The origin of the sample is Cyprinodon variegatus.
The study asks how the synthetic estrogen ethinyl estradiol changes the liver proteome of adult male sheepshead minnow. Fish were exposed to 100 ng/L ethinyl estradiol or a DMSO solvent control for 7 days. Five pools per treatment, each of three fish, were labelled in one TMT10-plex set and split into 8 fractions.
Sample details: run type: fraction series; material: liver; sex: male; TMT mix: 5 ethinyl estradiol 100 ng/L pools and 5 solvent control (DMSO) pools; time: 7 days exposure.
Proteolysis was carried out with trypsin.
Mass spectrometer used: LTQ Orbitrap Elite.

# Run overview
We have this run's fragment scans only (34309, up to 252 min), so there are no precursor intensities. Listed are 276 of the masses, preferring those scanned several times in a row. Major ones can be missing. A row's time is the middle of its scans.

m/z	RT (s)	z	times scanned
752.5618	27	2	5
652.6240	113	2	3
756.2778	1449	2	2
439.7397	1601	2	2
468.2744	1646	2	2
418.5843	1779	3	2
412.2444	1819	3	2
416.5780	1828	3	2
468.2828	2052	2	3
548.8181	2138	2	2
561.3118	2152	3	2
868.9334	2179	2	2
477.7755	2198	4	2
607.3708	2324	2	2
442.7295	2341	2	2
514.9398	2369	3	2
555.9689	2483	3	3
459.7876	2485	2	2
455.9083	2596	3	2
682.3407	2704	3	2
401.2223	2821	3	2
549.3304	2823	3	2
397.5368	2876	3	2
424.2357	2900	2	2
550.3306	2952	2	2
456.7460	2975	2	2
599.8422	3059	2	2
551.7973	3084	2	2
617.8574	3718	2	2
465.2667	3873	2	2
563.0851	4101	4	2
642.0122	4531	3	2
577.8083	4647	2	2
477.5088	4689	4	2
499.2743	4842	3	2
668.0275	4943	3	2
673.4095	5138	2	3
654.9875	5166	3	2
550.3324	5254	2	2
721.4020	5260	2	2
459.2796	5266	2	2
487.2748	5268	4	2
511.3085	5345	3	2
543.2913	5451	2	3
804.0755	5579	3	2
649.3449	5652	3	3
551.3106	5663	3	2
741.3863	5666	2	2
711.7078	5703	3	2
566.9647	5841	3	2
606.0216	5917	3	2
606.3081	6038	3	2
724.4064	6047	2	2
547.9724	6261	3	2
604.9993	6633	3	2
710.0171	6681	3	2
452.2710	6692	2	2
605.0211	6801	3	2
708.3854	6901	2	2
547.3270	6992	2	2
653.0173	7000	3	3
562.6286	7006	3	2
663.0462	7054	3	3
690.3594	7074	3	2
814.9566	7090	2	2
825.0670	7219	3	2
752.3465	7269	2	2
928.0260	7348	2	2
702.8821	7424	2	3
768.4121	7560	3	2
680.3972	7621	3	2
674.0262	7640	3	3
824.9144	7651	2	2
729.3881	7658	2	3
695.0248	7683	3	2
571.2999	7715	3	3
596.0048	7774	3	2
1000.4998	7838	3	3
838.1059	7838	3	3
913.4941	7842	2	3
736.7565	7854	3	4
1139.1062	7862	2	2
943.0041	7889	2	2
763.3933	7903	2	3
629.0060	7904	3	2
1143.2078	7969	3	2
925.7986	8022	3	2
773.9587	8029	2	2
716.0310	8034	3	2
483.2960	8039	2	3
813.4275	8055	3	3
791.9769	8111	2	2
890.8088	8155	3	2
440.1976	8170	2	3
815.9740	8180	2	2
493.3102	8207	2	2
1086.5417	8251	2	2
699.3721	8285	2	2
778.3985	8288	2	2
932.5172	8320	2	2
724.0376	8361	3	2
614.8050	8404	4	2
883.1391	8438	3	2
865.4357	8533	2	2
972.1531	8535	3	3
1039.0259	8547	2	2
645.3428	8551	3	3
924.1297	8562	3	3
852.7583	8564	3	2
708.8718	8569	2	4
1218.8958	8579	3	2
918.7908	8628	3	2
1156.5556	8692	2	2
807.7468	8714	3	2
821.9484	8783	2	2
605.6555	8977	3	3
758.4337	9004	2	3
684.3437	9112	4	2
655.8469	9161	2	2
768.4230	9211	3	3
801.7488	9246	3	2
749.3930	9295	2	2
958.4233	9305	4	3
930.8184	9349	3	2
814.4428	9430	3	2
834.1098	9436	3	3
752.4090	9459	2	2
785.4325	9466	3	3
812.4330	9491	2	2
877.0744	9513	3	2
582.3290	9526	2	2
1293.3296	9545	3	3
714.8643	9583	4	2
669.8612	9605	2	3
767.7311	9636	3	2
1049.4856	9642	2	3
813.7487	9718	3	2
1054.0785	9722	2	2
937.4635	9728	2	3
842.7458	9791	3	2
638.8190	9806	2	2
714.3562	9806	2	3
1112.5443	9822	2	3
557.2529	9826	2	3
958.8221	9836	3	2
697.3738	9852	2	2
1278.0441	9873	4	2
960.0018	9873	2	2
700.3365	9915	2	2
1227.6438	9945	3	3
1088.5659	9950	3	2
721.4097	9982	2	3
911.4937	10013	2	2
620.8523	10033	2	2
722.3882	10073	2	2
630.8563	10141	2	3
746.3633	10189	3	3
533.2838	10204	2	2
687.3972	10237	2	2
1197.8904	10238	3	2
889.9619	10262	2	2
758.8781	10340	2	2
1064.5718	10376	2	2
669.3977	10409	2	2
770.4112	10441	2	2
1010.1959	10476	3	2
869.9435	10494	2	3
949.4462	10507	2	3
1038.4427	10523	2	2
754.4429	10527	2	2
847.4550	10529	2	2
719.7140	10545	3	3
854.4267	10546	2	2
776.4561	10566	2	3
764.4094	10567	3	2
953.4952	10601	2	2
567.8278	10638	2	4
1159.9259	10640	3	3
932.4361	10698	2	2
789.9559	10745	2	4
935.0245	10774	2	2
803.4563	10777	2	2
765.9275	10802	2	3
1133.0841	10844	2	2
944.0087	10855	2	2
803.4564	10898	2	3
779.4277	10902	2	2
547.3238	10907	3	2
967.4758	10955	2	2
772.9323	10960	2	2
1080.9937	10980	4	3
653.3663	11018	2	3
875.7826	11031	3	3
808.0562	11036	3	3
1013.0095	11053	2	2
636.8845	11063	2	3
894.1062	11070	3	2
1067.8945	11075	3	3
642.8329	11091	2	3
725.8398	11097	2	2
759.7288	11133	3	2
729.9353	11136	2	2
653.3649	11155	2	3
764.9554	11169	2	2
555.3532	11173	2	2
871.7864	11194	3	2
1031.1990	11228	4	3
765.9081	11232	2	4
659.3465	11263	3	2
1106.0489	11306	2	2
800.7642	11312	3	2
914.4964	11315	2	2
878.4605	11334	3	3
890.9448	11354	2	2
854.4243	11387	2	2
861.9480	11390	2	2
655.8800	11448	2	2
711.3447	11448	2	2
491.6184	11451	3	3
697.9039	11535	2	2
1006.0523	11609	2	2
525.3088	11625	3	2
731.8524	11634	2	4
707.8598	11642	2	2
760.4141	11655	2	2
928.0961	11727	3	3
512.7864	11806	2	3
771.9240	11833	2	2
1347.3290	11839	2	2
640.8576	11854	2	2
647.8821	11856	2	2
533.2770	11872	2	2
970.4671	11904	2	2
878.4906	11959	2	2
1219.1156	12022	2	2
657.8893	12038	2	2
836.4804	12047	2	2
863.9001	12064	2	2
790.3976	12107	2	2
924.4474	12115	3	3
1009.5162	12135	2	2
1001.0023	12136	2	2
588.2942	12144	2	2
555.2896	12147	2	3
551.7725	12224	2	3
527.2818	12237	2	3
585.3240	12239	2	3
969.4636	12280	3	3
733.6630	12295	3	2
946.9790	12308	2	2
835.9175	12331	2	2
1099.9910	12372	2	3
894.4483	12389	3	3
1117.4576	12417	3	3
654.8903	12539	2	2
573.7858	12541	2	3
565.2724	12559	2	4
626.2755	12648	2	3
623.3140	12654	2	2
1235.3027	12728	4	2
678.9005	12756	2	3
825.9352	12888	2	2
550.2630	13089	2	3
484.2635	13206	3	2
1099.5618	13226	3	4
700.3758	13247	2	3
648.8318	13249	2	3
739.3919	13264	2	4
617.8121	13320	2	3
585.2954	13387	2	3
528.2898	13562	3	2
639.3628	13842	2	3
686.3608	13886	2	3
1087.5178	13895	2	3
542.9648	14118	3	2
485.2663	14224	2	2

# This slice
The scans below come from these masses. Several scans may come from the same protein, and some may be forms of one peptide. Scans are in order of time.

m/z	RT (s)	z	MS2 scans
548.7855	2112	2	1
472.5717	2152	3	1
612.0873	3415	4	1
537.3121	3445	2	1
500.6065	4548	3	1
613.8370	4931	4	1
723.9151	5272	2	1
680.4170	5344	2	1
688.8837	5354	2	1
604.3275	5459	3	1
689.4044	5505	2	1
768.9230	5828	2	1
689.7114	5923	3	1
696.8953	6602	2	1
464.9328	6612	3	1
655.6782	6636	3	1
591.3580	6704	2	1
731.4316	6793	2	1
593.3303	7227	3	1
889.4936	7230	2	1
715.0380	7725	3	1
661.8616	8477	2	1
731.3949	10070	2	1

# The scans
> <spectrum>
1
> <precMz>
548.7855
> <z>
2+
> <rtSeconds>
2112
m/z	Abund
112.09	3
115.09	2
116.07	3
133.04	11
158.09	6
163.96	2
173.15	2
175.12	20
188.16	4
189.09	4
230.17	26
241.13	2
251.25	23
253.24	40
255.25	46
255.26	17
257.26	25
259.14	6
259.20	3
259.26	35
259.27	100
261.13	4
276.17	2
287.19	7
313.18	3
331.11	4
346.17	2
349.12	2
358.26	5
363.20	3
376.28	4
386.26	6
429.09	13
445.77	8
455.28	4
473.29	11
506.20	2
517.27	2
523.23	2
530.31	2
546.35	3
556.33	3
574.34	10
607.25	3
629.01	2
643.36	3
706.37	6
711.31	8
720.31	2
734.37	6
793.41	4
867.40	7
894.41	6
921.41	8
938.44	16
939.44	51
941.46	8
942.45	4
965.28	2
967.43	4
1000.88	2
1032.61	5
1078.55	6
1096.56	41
Ranking:
- [TMT6plex]-GVSTC[Carbamidomethyl]STR 99%
Ion assignments:
* 112.09 = imm(R-NH3)
* 133.04 = imm(C(cam))
* 158.09 = y1-NH3+
* 175.12 = y1+
* 230.17 = cleaved tag
* 259.14 = y2-NH3+
* 259.20 = a1+
* 276.17 = y2+
* 287.19 = b1+
* 346.17 = y3-NH3+
* 358.26 = a2+
* 363.20 = y3+
* 386.26 = b2+
* 455.28 = b3-H2O+
* 473.29 = b3+
* 506.20 = y4-NH3+
* 523.23 = y4+
* 546.35 = a4+
* 556.33 = b4-H2O+
* 574.34 = b4+
* 607.25 = y5-NH3+
* 706.37 = a5+
* 711.31 = y6+
* 734.37 = b5+
* 1096.56 = precursor+

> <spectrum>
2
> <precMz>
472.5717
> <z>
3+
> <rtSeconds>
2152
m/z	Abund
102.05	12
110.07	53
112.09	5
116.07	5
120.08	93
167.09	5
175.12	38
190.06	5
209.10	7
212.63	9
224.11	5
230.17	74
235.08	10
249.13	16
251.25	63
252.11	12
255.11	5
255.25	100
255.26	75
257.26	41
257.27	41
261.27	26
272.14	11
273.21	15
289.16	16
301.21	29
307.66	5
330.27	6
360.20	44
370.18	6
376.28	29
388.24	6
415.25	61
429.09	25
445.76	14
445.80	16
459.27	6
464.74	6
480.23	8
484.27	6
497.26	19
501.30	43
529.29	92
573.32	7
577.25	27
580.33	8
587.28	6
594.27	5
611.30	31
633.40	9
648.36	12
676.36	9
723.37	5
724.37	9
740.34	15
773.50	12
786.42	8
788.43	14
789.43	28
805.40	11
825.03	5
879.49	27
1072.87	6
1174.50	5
Ranking:
- [TMT6plex]-ANNFENHANR 99%
Protein: Vinculin (A0A3Q2EI91)
Ion assignments:
* 102.05 = imm(E)
* 110.07 = imm(H)
* 112.09 = imm(R-NH3)
* 120.08 = imm(F)
* 175.12 = y1+
* 209.10 = internal HA
* 224.11 = internal NH-CO
* 230.17 = cleaved tag
* 249.13 = y4++
* 252.11 = internal NH
* 272.14 = y2-NH3+
* 273.21 = a1+
* 289.16 = y2+
* 301.21 = b1+
* 360.20 = y3+
* 415.25 = b2+
* 480.23 = y4-NH3+
* 497.26 = y4+
* 501.30 = a3+
* 529.29 = b3+
* 594.27 = y5-NH3+
* 611.30 = y5+
* 648.36 = a4+
* 676.36 = b4+
* 740.34 = y6+
* 805.40 = b5+

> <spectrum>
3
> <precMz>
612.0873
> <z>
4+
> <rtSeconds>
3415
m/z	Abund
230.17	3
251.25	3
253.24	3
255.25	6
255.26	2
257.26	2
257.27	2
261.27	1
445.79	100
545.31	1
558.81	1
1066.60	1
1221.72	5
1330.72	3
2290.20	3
Ranking:
- [TMT6plex]-TGNVPDSEREEGDK[TMT6plex]PK[TMT6plex] 60%
Protein: HECT, UBA and WWE domain containing E3 ubiquitin protein ligase 1 (A0A3Q2GRE3), if the peptide is right
Ion assignments:
* 230.17 = cleaved tag

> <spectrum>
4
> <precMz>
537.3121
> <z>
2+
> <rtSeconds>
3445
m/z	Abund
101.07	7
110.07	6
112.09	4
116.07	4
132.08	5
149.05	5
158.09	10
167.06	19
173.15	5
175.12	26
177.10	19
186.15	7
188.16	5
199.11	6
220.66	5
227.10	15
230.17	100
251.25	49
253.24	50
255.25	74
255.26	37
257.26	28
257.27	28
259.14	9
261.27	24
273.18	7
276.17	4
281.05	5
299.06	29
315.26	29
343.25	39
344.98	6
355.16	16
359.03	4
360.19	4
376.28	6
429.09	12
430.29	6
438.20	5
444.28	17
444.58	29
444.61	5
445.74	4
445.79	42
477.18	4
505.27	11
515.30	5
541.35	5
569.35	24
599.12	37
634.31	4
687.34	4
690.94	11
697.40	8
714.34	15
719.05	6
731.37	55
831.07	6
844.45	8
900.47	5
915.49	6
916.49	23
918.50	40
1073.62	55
Ranking:
- [TMT6plex]-LPEQTTR 99%
Protein: Ribosome biogenesis regulatory protein (A0A3Q2D8N1)
Ion assignments:
* 101.07 = imm(Q)
* 112.09 = imm(R-NH3)
* 158.09 = y1-NH3+
* 175.12 = y1+
* 230.17 = cleaved tag
* 259.14 = y2-NH3+
* 276.17 = y2+
* 315.26 = a1+
* 343.25 = b1+
* 355.16 = internal PEQ
* 360.19 = y3-NH3+
* 505.27 = y4+
* 541.35 = a3+
* 569.35 = b3+
* 634.31 = y5+
* 697.40 = b4+
* 714.34 = y6-NH3+
* 731.37 = y6+
* 1073.62 = precursor+

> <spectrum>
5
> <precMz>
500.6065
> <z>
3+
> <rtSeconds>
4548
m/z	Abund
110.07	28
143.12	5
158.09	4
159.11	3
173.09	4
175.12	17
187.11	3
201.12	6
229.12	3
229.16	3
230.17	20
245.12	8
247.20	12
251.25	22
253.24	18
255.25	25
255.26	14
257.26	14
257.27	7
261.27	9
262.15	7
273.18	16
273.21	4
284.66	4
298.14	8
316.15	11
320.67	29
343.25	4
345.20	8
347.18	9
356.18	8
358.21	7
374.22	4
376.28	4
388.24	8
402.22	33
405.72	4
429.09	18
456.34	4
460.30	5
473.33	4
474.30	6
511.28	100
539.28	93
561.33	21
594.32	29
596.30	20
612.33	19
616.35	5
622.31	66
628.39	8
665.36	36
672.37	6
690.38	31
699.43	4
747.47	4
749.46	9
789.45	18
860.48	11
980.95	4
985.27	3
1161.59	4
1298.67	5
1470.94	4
Ranking:
- [TMT6plex]-DGHTAVESVLSR 99%
Protein: von Willebrand factor A domain-containing protein 8 (A0A3Q2E0A9)
Ion assignments:
* 110.07 = imm(H)
* 158.09 = y1-NH3+
* 159.11 = internal SV-CO
* 173.09 = internal TA
* 175.12 = y1+
* 187.11 = internal SV
* 201.12 = internal LS
* 229.12 = internal VE
* 230.17 = cleaved tag
* 245.12 = y2-NH3+
* 262.15 = y2+
* 298.14 = internal VES-H2O
* 316.15 = internal VES
* 320.67 = b4++
* 345.20 = b1+
* 347.18 = b5-H2O++
* 356.18 = b5++
* 358.21 = y3-NH3+
* 374.22 = a2+
* 402.22 = b2+
* 405.72 = b6++
* 474.30 = y4+
* 511.28 = a3+
* 539.28 = b3+
* 561.33 = y5+
* 622.31 = b4-H2O+
* 672.37 = y6-H2O+
* 690.38 = y6+
* 789.45 = y7+
* 860.48 = y8+

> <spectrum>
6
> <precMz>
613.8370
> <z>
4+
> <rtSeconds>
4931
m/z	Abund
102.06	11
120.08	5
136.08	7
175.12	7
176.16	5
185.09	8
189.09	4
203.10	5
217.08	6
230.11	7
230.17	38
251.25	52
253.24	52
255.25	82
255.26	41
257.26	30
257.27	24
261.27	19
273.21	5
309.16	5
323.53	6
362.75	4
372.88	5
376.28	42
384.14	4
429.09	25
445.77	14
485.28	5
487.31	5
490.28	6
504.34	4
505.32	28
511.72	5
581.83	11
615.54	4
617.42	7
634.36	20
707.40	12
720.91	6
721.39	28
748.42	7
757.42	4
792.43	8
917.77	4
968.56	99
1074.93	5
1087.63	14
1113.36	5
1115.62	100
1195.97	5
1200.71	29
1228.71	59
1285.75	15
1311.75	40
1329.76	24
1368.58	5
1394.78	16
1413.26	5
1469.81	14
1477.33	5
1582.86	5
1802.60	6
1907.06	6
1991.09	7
Ranking:
- [TMT6plex]-K[TMT6plex]HEDFLTTTEASEEK[TMT6plex] 99%
Protein: Spectrin beta chain (A0A3Q2GIH4)
Ion assignments:
* 102.06 = imm(E)
* 120.08 = imm(F)
* 185.09 = internal TT-H2O
* 189.09 = internal SE-CO
* 203.10 = internal TT
* 217.08 = internal SE
* 230.17 = cleaved tag
* 323.53 = b4+++
* 362.75 = b2++
* 376.28 = y1+
* 487.31 = y2-H2O+
* 505.32 = y2+
* 634.36 = y3+
* 721.39 = y4+
* 757.42 = b9-H2O++
* 792.43 = y5+
* 968.56 = b4+
* 1087.63 = a5+
* 1115.62 = b5+
* 1200.71 = a6+
* 1228.71 = b6+
* 1311.75 = b7-H2O+
* 1329.76 = b7+

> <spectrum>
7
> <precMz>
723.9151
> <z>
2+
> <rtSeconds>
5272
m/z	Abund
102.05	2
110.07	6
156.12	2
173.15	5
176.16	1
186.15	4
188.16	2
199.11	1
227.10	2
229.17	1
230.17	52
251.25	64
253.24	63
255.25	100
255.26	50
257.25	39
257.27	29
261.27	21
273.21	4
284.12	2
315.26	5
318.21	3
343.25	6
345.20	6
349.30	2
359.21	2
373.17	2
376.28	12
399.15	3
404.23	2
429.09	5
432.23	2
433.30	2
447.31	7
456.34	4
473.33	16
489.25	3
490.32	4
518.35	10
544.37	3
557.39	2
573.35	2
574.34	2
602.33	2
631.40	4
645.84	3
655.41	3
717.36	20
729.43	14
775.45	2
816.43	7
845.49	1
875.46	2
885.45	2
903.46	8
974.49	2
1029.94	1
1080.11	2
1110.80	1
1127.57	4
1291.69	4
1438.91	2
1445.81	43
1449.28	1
Ranking:
- [TMT6plex]-DSGLDVSAPK[TMT6plex] 90%
Protein: von Willebrand factor A domain-containing protein 8 (A0A3Q2E0A9)
Ion assignments:
* 230.17 = cleaved tag
* 345.20 = b1+
* 376.28 = y1+
* 404.23 = a2+
* 432.23 = b2+
* 473.33 = y2+
* 489.25 = b3+
* 544.37 = y3+
* 574.34 = a4+
* 602.33 = b4+
* 631.40 = y4+
* 717.36 = b5+
* 816.43 = b6+
* 845.49 = y6+
* 875.46 = a7+
* 885.45 = b7-H2O+
* 903.46 = b7+
* 974.49 = b8+

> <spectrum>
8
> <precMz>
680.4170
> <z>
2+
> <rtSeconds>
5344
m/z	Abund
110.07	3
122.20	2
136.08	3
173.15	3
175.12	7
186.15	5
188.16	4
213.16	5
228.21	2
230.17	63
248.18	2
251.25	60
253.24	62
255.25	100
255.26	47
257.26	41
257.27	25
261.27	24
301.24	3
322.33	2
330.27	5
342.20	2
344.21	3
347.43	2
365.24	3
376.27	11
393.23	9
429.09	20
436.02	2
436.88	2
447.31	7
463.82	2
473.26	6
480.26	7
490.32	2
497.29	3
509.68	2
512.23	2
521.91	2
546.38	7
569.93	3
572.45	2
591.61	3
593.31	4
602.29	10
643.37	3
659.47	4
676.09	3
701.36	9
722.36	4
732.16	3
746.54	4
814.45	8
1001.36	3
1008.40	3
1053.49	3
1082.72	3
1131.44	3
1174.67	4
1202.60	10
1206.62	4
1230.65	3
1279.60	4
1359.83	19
Ranking:
- [TMT6plex]-NEEVLVAK[TMT6plex] 90%
Protein: Ribosome biogenesis regulatory protein (A0A3Q2D8N1)
Ion assignments:
* 230.17 = cleaved tag
* 344.21 = b1+
* 376.27 = y1+
* 447.31 = y2+
* 473.26 = b2+
* 546.38 = y3+
* 602.29 = b3+
* 659.47 = y4+
* 701.36 = b4+
* 814.45 = b5+
* 1359.83 = precursor+

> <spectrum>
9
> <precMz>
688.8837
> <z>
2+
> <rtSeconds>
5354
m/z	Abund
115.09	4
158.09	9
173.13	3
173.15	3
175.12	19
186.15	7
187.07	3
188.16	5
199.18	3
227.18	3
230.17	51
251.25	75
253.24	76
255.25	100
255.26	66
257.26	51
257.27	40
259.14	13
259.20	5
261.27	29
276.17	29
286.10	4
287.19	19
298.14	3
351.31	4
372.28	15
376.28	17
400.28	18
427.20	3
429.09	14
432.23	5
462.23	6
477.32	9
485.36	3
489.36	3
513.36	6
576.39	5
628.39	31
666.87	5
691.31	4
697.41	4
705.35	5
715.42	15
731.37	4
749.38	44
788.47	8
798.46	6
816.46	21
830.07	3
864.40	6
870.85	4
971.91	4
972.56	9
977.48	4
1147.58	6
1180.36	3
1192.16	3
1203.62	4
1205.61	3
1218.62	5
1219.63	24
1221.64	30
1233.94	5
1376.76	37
Ranking:
- [TMT6plex]-GIIDSTVGETR 99%
Protein: Calcium-transporting ATPase (A0A3Q2FZ08)
Ion assignments:
* 158.09 = y1-NH3+
* 175.12 = y1+
* 230.17 = cleaved tag
* 259.14 = y2-NH3+
* 259.20 = a1+
* 276.17 = y2+
* 287.19 = b1+
* 372.28 = a2+
* 400.28 = b2+
* 462.23 = y4+
* 485.36 = a3+
* 513.36 = b3+
* 628.39 = b4+
* 697.41 = b5-H2O+
* 715.42 = b5+
* 731.37 = y7-H2O+
* 749.38 = y7+
* 788.47 = a6+
* 798.46 = b6-H2O+
* 816.46 = b6+
* 864.40 = y8+
* 972.56 = b8+
* 977.48 = y9+
* 1376.76 = precursor+

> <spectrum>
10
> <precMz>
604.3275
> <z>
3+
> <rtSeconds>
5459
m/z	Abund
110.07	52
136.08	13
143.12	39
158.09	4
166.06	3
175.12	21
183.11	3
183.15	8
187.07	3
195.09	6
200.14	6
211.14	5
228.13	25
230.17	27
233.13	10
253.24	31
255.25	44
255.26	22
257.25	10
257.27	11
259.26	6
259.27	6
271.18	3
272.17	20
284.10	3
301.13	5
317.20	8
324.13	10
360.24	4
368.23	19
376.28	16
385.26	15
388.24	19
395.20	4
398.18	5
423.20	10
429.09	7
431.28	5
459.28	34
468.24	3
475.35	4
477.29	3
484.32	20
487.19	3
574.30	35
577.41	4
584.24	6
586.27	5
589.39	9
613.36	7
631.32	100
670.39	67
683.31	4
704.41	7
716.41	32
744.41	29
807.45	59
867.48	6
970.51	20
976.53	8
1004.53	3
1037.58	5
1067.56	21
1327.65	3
Ranking:
- [TMT6plex]-SAAN[Deamidated]GIPYHGEVPIR 99%
Protein: Spectrin beta chain (A0A3Q2GIH4)
Ion assignments:
* 110.07 = imm(H)
* 136.08 = imm(Y)
* 158.09 = y1-NH3+
* 175.12 = y1+
* 183.15 = internal IP-CO
* 187.07 = internal AN[Deamidated]
* 195.09 = internal HG
* 211.14 = internal IP
* 230.17 = cleaved tag
* 271.18 = y2-NH3+
* 301.13 = internal YH
* 317.20 = b1+
* 324.13 = internal HGE
* 360.24 = a2+
* 368.23 = y3-NH3+
* 385.26 = y3+
* 388.24 = b2+
* 398.18 = internal PYH
* 423.20 = internal HGEV
* 431.28 = a3+
* 459.28 = b3+
* 484.32 = y4+
* 487.19 = internal YHGE
* 574.30 = b4+
* 584.24 = internal PYHGE
* 613.36 = y5+
* 631.32 = b5+
* 670.39 = y6+
* 683.31 = internal PYHGEV
* 716.41 = a6+
* 744.41 = b6+
* 807.45 = y7+
* 970.51 = y8+
* 976.53 = a8+
* 1004.53 = b8+
* 1067.56 = y9+
* 1327.65 = b11+

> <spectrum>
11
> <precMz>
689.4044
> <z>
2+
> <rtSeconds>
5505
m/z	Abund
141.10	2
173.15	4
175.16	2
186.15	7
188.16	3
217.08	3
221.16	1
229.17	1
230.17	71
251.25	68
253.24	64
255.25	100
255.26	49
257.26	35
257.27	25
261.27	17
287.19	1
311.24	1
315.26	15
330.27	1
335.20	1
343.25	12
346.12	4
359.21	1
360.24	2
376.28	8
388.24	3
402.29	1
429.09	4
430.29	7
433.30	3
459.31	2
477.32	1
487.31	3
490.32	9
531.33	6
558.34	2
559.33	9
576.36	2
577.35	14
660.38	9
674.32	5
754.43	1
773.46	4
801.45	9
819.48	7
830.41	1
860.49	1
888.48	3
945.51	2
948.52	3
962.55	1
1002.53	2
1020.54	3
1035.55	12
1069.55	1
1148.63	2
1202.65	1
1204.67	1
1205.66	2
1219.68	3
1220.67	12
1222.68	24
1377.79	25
Ranking:
- [TMT6plex]-ISEELSGGK[TMT6plex] 65%
- [TMT6plex]-LSEELSGGK[TMT6plex] 30%
Protein: Actin related protein 3 (ACTR3, A0A3Q2DVT5)
Ion assignments (top candidate):
* 230.17 = cleaved tag
* 315.26 = a1+
* 343.25 = b1+
* 376.28 = y1+
* 402.29 = a2+
* 430.29 = b2+
* 433.30 = y2+
* 490.32 = y3+
* 531.33 = a3+
* 559.33 = b3+
* 577.35 = y4+
* 773.46 = a5+
* 801.45 = b5+
* 819.48 = y6+
* 860.49 = a6+
* 888.48 = b6+
* 945.51 = b7+
* 948.52 = y7+
* 1002.53 = b8+
* 1035.55 = y8+

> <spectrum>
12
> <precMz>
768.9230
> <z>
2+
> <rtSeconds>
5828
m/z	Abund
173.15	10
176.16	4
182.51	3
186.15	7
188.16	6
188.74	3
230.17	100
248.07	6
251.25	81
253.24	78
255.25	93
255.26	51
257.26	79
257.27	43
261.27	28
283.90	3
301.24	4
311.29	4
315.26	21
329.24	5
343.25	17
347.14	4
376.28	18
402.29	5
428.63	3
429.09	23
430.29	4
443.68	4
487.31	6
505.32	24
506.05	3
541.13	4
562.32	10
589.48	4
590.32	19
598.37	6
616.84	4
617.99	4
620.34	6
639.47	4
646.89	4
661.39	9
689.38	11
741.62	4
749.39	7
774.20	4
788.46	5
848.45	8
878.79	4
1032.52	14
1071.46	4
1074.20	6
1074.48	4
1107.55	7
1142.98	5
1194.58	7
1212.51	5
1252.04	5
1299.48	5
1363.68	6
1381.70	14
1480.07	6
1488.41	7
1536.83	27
Ranking:
- [TMT6plex]-ISC[Carbamidomethyl]VVEDEK[TMT6plex] 99%
Protein: Elongation factor 1-beta (A0A3Q2EGB0)
Ion assignments:
* 230.17 = cleaved tag
* 315.26 = a1+
* 343.25 = b1+
* 376.28 = y1+
* 402.29 = a2+
* 430.29 = b2+
* 487.31 = y2-H2O+
* 505.32 = y2+
* 562.32 = a3+
* 590.32 = b3+
* 620.34 = y3+
* 661.39 = a4+
* 689.38 = b4+
* 749.39 = y4+
* 788.46 = b5+
* 848.45 = y5+
* 1032.52 = b7+
* 1107.55 = y7+
* 1194.58 = y8+
* 1536.83 = precursor+

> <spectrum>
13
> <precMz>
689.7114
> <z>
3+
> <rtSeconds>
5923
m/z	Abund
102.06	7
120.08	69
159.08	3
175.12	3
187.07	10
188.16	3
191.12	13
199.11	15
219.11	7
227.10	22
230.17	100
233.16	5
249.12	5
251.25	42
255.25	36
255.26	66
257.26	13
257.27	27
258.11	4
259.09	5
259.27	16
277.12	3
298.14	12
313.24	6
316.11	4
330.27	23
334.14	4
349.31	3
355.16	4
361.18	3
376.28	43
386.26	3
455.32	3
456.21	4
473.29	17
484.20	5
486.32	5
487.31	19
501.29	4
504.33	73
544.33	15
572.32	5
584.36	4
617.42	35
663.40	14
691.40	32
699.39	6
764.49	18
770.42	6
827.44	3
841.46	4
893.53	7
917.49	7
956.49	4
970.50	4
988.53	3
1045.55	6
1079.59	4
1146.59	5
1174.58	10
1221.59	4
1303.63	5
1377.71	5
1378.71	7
Ranking:
- FADK[TMT6plex]PEAGEEFIQK[TMT6plex] 99%
Protein: Hydroxyacyl-coenzyme A dehydrogenase, mitochondrial (A0A3Q2DM26)
Ion assignments:
* 102.06 = imm(E)
* 120.08 = imm(F)
* 191.12 = a2+
* 219.11 = b2+
* 230.17 = cleaved tag
* 258.11 = internal EAG
* 298.14 = internal PEA
* 316.11 = internal GEE
* 334.14 = b3+
* 355.16 = internal PEAG
* 376.28 = y1+
* 484.20 = internal PEAGE
* 486.32 = y2-H2O+
* 487.31 = y2-NH3+
* 504.33 = y2+
* 544.33 = internal ADK[TMT6plex]
* 584.36 = internal K[TMT6plex]PE
* 617.42 = y3+
* 663.40 = a4+
* 691.40 = b4+
* 699.39 = internal DK[TMT6plex]PE
* 764.49 = y4+
* 893.53 = y5+
* 917.49 = b6+
* 988.53 = b7+
* 1045.55 = b8+
* 1079.59 = y7+
* 1303.63 = b10+

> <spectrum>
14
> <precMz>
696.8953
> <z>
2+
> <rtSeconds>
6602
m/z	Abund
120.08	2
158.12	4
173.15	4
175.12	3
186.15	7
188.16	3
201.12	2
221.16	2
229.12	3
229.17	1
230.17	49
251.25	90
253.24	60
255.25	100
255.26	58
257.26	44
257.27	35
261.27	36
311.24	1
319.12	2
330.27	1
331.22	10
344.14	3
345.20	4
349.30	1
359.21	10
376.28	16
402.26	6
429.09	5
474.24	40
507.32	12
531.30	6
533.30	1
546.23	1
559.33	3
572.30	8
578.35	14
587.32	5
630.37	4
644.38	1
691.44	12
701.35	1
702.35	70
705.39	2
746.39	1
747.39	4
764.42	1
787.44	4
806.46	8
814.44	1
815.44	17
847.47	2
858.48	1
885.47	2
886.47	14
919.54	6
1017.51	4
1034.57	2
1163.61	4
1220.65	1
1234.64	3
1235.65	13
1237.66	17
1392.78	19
Ranking:
- [TMT6plex]-EDIDIAMK[TMT6plex] 99%
Protein: Hydroxyacyl-coenzyme A dehydrogenase, mitochondrial (A0A3Q2DM26)
Ion assignments:
* 230.17 = cleaved tag
* 331.22 = a1+
* 344.14 = internal DID
* 359.21 = b1+
* 376.28 = y1+
* 474.24 = b2+
* 507.32 = y2+
* 559.33 = a3+
* 578.35 = y3+
* 587.32 = b3+
* 691.44 = y4+
* 702.35 = b4+
* 787.44 = a5+
* 806.46 = y5+
* 815.44 = b5+
* 858.48 = a6+
* 886.47 = b6+
* 919.54 = y6+
* 1017.51 = b7+
* 1034.57 = y7+
* 1392.78 = precursor+

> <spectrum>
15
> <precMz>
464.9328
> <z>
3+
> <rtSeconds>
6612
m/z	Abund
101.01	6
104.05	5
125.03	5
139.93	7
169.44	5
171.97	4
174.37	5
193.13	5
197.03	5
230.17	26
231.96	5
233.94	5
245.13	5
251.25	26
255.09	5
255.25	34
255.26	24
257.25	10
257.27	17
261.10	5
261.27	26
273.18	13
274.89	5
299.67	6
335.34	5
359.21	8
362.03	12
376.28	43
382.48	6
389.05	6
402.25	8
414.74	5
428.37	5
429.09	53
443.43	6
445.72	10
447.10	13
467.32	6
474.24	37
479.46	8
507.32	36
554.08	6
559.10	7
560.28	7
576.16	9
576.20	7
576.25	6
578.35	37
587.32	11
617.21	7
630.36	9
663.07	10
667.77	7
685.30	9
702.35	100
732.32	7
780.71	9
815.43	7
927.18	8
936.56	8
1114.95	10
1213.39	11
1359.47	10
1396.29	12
The same neutral mass as scan 14, at another charge and at about the same time. Shared peaks include scan 14's b1+, b2+, b3+, b4+, b5+, y1+, y2+ and y3+.
Ranking:
- [TMT6plex]-EDIDIAMK[TMT6plex] 99%
Protein: Hydroxyacyl-coenzyme A dehydrogenase, mitochondrial (A0A3Q2DM26)
Ion assignments:
* 104.05 = imm(M)
* 230.17 = cleaved tag
* 359.21 = b1+
* 376.28 = y1+
* 474.24 = b2+
* 507.32 = y2+
* 578.35 = y3+
* 587.32 = b3+
* 702.35 = b4+
* 815.43 = b5+

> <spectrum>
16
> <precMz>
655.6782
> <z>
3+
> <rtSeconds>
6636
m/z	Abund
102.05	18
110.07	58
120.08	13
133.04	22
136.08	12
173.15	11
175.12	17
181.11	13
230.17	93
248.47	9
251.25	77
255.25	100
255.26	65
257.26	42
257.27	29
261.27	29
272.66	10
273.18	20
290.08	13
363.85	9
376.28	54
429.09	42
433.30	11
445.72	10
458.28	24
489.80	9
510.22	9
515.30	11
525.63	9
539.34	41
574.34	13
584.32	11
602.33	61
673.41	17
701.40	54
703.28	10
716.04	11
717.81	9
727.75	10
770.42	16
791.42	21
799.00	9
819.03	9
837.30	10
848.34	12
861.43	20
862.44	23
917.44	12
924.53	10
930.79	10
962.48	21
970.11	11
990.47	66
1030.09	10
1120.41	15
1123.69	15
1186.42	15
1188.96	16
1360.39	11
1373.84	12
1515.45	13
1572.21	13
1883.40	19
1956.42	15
Ranking:
- [TMT6plex]-LDGSVC[Carbamidomethyl]EIAHDYK[TMT6plex] 99%
Protein: Spectrin beta chain (A0A3Q2GIH4)
Ion assignments:
* 102.05 = imm(E)
* 110.07 = imm(H)
* 133.04 = imm(C(cam))
* 136.08 = imm(Y)
* 230.17 = cleaved tag
* 376.28 = y1+
* 458.28 = b2+
* 515.30 = b3+
* 539.34 = y2+
* 574.34 = a4+
* 584.32 = b4-H2O+
* 602.33 = b4+
* 673.41 = a5+
* 701.40 = b5+
* 791.42 = y4+
* 861.43 = b6+
* 962.48 = a7+
* 990.47 = b7+

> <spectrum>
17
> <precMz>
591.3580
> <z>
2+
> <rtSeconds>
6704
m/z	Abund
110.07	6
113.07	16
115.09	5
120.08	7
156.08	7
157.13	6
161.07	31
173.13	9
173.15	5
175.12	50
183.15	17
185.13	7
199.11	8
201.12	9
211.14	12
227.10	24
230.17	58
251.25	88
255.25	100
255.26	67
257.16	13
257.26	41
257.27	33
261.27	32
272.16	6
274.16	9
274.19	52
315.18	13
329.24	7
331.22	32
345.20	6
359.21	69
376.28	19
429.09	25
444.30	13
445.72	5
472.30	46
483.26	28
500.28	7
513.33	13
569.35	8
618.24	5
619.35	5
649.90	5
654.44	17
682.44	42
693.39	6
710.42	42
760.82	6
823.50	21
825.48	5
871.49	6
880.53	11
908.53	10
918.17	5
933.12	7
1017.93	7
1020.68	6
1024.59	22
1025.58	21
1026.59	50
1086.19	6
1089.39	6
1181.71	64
Ranking:
- [TMT6plex]-ELPLPEVR 99%
Protein: von Willebrand factor A domain-containing protein 8 (A0A3Q2E0A9)
Ion assignments:
* 175.12 = y1+
* 230.17 = cleaved tag
* 257.16 = y2-NH3+
* 274.19 = y2+
* 331.22 = a1+
* 359.21 = b1+
* 444.30 = a2+
* 472.30 = b2+
* 483.26 = y4-NH3+
* 500.28 = y4+
* 569.35 = b3+
* 654.44 = a4+
* 682.44 = b4+
* 693.39 = y6-NH3+
* 710.42 = y6+
* 823.50 = y7+
* 880.53 = a6+
* 908.53 = b6+
* 1181.71 = precursor+

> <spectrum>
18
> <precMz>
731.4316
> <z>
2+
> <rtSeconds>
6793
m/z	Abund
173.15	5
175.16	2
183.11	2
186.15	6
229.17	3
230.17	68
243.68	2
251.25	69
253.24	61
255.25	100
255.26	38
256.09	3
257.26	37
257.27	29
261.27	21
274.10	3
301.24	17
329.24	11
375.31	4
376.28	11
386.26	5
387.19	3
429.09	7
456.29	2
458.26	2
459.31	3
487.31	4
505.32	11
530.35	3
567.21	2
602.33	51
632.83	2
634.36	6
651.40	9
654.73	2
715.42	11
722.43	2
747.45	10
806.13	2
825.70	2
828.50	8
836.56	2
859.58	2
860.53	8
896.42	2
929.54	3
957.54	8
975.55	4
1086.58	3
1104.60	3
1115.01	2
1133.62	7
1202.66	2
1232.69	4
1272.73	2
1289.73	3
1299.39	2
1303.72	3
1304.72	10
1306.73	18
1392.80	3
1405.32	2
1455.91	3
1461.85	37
Ranking:
- [TMT6plex]-VGTDILEEK[TMT6plex] 99%
Protein: Elongation factor 1-beta (A0A3Q2EGB0)
Ion assignments:
* 230.17 = cleaved tag
* 256.09 = internal GTD-H2O
* 274.10 = internal GTD
* 301.24 = a1+
* 329.24 = b1+
* 376.28 = y1+
* 386.26 = b2+
* 387.19 = internal GTDI
* 459.31 = a3+
* 487.31 = b3+
* 505.32 = y2+
* 602.33 = b4+
* 634.36 = y3+
* 715.42 = b5+
* 722.43 = precursor-H2O++
* 747.45 = y4+
* 828.50 = b6+
* 860.53 = y5+
* 957.54 = b7+
* 975.55 = y6+
* 1086.58 = b8+
* 1133.62 = y8+
* 1461.85 = precursor+

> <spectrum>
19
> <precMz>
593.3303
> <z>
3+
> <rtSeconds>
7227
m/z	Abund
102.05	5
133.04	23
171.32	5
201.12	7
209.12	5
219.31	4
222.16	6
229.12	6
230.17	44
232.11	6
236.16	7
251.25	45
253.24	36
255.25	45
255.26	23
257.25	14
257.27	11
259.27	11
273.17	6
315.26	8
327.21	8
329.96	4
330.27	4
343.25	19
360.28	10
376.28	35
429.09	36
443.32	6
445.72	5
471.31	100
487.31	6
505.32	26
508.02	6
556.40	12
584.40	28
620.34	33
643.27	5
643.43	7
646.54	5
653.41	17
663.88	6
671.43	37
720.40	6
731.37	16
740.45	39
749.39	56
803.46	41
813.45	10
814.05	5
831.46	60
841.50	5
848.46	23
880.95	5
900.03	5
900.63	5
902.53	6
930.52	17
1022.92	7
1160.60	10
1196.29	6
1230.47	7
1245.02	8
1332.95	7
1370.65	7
Against scan 12, this peptide measures about 241.14 Da heavier. Recurring here: that scan's b1+, y1+, y2+, y3+, y4+ and y5+. Shifted by that mass: that scan's b2+ to 671.43 (b4+ here), b3+ to 831.46 (b5+ here), b4+ to 930.52 (b6+ here).
Ranking:
- [TMT6plex]-LQISC[Carbamidomethyl]VVEDEK[TMT6plex] 99%
Protein: Elongation factor 1-beta (A0A3Q2EGB0)
Ion assignments:
* 102.05 = imm(E)
* 133.04 = imm(C(cam))
* 201.12 = internal IS
* 229.12 = internal VE
* 230.17 = cleaved tag
* 315.26 = a1+
* 343.25 = b1+
* 376.28 = y1+
* 443.32 = a2+
* 471.31 = b2+
* 487.31 = y2-H2O+
* 505.32 = y2+
* 556.40 = a3+
* 584.40 = b3+
* 620.34 = y3+
* 643.43 = a4+
* 653.41 = b4-H2O+
* 671.43 = b4+
* 731.37 = y4-H2O+
* 749.39 = y4+
* 803.46 = a5+
* 813.45 = b5-H2O+
* 831.46 = b5+
* 848.46 = y5+
* 902.53 = a6+
* 930.52 = b6+

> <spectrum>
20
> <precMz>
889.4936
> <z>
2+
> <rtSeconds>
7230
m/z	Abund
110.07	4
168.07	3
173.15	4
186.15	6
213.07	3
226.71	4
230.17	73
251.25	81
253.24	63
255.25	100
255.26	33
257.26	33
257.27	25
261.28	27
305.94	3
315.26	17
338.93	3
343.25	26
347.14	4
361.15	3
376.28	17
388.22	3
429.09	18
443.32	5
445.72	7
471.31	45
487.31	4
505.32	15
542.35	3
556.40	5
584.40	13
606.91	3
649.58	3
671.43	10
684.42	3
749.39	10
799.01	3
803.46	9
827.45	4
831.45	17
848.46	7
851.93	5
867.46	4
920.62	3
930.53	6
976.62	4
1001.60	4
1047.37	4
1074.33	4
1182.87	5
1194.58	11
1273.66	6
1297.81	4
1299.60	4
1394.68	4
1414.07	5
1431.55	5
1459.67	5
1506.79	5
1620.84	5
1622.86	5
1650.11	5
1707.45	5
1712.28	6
Same neutral mass as scan 19, in a different charge state and at about the same time. Shared peaks include that scan's b3+, b4+, b5+, b6+, y1+, y2+, y4+ and y5+.
Ranking:
- [TMT6plex]-LQISC[Carbamidomethyl]VVEDEK[TMT6plex] 99%
Protein: Elongation factor 1-beta (A0A3Q2EGB0)
Ion assignments:
* 230.17 = cleaved tag
* 315.26 = a1+
* 343.25 = b1+
* 347.14 = internal SC[Carbamidomethyl]V
* 361.15 = internal ISC[Carbamidomethyl]
* 376.28 = y1+
* 443.32 = a2+
* 471.31 = b2+
* 487.31 = y2-H2O+
* 505.32 = y2+
* 556.40 = a3+
* 584.40 = b3+
* 671.43 = b4+
* 749.39 = y4+
* 831.45 = b5+
* 848.46 = y5+
* 930.53 = b6+
* 1194.58 = y8+
* 1273.66 = b9+

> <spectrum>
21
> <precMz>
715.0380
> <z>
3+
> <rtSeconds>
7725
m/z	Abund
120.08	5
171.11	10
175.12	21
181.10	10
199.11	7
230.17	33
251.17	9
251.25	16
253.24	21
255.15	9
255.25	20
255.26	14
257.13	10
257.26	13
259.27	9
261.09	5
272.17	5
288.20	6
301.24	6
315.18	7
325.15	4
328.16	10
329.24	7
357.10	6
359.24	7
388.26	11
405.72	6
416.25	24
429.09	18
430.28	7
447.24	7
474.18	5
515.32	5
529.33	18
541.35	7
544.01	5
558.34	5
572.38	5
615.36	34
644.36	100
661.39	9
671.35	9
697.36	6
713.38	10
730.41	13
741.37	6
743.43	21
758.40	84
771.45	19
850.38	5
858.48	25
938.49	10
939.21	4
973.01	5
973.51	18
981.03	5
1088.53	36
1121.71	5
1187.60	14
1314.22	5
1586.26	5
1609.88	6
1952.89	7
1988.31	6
Ranking:
- [TMT6plex]-WIDNPTVDDSGVGQAAIR 99%
Protein: Vinculin (A0A3Q2EI91)
Ion assignments:
* 171.11 = internal PT-CO
* 175.12 = y1+
* 181.10 = internal PT-H2O
* 199.11 = internal PT
* 230.17 = cleaved tag
* 257.13 = internal GQA
* 288.20 = y2+
* 328.16 = internal GQAA
* 359.24 = y3+
* 388.26 = a1+
* 416.25 = b1+
* 430.28 = y4+
* 529.33 = b2+
* 558.34 = y5+
* 615.36 = y6+
* 644.36 = b3+
* 730.41 = a4+
* 741.37 = b4-NH3+
* 758.40 = b4+
* 771.45 = y8+
* 858.48 = y9+
* 938.49 = b6-H2O+
* 973.51 = y10+
* 1088.53 = y11+
* 1187.60 = y12+

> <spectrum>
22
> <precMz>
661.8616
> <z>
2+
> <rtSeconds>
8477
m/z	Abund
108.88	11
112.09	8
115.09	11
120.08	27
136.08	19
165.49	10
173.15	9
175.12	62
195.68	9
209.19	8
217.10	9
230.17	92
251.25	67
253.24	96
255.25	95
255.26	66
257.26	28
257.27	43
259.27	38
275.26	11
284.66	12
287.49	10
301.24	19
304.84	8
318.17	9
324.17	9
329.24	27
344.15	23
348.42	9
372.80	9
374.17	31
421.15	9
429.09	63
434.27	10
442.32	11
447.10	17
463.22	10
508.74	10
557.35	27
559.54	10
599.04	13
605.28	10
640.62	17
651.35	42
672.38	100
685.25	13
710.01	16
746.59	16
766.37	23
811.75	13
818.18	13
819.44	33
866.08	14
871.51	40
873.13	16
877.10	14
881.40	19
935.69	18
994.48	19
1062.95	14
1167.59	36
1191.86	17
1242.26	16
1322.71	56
Ranking:
- [TMT6plex]-VLN[Deamidated]DFLSER 99%
Protein: Elongation factor 1-beta (A0A3Q2EGB0)
Ion assignments:
* 112.09 = imm(R-NH3)
* 120.08 = imm(F)
* 175.12 = y1+
* 230.17 = cleaved tag
* 301.24 = a1+
* 329.24 = b1+
* 344.15 = internal LN[Deamidated]D
* 374.17 = y3-NH3+
* 442.32 = b2+
* 463.22 = internal DFLS
* 557.35 = b3+
* 651.35 = y5+
* 672.38 = b4+
* 766.37 = y6+
* 819.44 = b5+
* 881.40 = y7+
* 994.48 = y8+
* 1322.71 = precursor+

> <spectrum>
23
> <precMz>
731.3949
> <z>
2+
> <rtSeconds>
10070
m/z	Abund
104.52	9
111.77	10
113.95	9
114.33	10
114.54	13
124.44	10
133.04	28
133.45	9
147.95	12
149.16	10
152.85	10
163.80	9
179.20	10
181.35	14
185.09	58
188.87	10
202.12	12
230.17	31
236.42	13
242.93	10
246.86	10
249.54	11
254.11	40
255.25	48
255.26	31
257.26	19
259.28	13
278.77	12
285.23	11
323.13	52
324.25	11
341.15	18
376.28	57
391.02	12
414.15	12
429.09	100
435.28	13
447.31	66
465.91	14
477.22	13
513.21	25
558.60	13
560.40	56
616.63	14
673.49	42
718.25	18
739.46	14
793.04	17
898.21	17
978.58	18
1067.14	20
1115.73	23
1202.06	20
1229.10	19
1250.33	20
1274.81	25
Ranking:
- [Acetyl]-AAC[Carbamidomethyl]SVEELLAK[TMT6plex] 99%
Protein: Ribosome biogenesis regulatory protein (A0A3Q2D8N1)
Ion assignments:
* 133.04 = imm(C(cam))
* 185.09 = b2+
* 230.17 = cleaved tag
* 376.28 = y1+
* 414.15 = b4-H2O+
* 447.31 = y2+
* 513.21 = b5-H2O+
* 560.40 = y3+
* 673.49 = y4+

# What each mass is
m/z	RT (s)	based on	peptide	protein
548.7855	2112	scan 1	[TMT6plex]-GVSTC[Carbamidomethyl]STR	-
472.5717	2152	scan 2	[TMT6plex]-ANNFENHANR	Vinculin (A0A3Q2EI91)
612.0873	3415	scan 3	[TMT6plex]-TGNVPDSEREEGDK[TMT6plex]PK[TMT6plex] (uncertain)	HECT, UBA and WWE domain containing E3 ubiquitin protein ligase 1 (A0A3Q2GRE3), if the peptide is right
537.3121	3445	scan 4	[TMT6plex]-LPEQTTR	Ribosome biogenesis regulatory protein (A0A3Q2D8N1)
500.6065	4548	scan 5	[TMT6plex]-DGHTAVESVLSR	von Willebrand factor A domain-containing protein 8 (A0A3Q2E0A9)
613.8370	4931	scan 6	[TMT6plex]-K[TMT6plex]HEDFLTTTEASEEK[TMT6plex]	Spectrin beta chain (A0A3Q2GIH4)
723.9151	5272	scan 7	[TMT6plex]-DSGLDVSAPK[TMT6plex]	von Willebrand factor A domain-containing protein 8 (A0A3Q2E0A9)
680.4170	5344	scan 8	[TMT6plex]-NEEVLVAK[TMT6plex]	Ribosome biogenesis regulatory protein (A0A3Q2D8N1)
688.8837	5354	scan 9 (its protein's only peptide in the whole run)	[TMT6plex]-GIIDSTVGETR	Calcium-transporting ATPase (A0A3Q2FZ08) (rests on one peptide)
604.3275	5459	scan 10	[TMT6plex]-SAAN[Deamidated]GIPYHGEVPIR	Spectrin beta chain (A0A3Q2GIH4)
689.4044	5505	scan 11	[TMT6plex]-ISEELSGGK[TMT6plex] (I or L uncertain)	ACTR3
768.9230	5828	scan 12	[TMT6plex]-ISC[Carbamidomethyl]VVEDEK[TMT6plex]	Elongation factor 1-beta (A0A3Q2EGB0)
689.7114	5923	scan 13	FADK[TMT6plex]PEAGEEFIQK[TMT6plex]	Hydroxyacyl-coenzyme A dehydrogenase, mitochondrial (A0A3Q2DM26)
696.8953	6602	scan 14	[TMT6plex]-EDIDIAMK[TMT6plex]	Hydroxyacyl-coenzyme A dehydrogenase, mitochondrial (A0A3Q2DM26)
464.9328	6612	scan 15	[TMT6plex]-EDIDIAMK[TMT6plex]	Hydroxyacyl-coenzyme A dehydrogenase, mitochondrial (A0A3Q2DM26)
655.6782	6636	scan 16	[TMT6plex]-LDGSVC[Carbamidomethyl]EIAHDYK[TMT6plex]	Spectrin beta chain (A0A3Q2GIH4)
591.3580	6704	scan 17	[TMT6plex]-ELPLPEVR	von Willebrand factor A domain-containing protein 8 (A0A3Q2E0A9)
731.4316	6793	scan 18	[TMT6plex]-VGTDILEEK[TMT6plex]	Elongation factor 1-beta (A0A3Q2EGB0)
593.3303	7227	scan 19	[TMT6plex]-LQISC[Carbamidomethyl]VVEDEK[TMT6plex]	Elongation factor 1-beta (A0A3Q2EGB0)
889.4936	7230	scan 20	[TMT6plex]-LQISC[Carbamidomethyl]VVEDEK[TMT6plex]	Elongation factor 1-beta (A0A3Q2EGB0)
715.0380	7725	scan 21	[TMT6plex]-WIDNPTVDDSGVGQAAIR	Vinculin (A0A3Q2EI91)
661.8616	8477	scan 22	[TMT6plex]-VLN[Deamidated]DFLSER	Elongation factor 1-beta (A0A3Q2EGB0)
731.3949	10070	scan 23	[Acetyl]-AAC[Carbamidomethyl]SVEELLAK[TMT6plex]	Ribosome biogenesis regulatory protein (A0A3Q2D8N1)

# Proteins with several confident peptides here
- Scans 2 and 21: 2 peptides of Vinculin (A0A3Q2EI91). These scans cover residues 503-520 and 630-639 of its 1066 residues.
- Scans 4, 8 and 23: 3 peptides of Ribosome biogenesis regulatory protein (A0A3Q2D8N1). These scans cover residues 2-12 and 84-98 of its 302 residues.
- Scans 5, 7 and 17: 3 peptides of von Willebrand factor A domain-containing protein 8 (A0A3Q2E0A9). These scans cover residues 280-291, 960-967 and 1447-1456 of its 1751 residues.
- Scans 6, 10 and 16: 3 peptides of Spectrin beta chain (A0A3Q2GIH4). These scans cover residues 1121-1135 and 2080-2107 of its 2197 residues.
- Scans 12, 18, 19, 20 and 22: 4 peptides of Elongation factor 1-beta (A0A3Q2EGB0). These scans cover residues 91-99 and 263-282 of its 301 residues.
- Scans 13, 14 and 15: 2 peptides of Hydroxyacyl-coenzyme A dehydrogenase, mitochondrial (A0A3Q2DM26). These scans cover residues 77-90 and 237-244 of its 309 residues.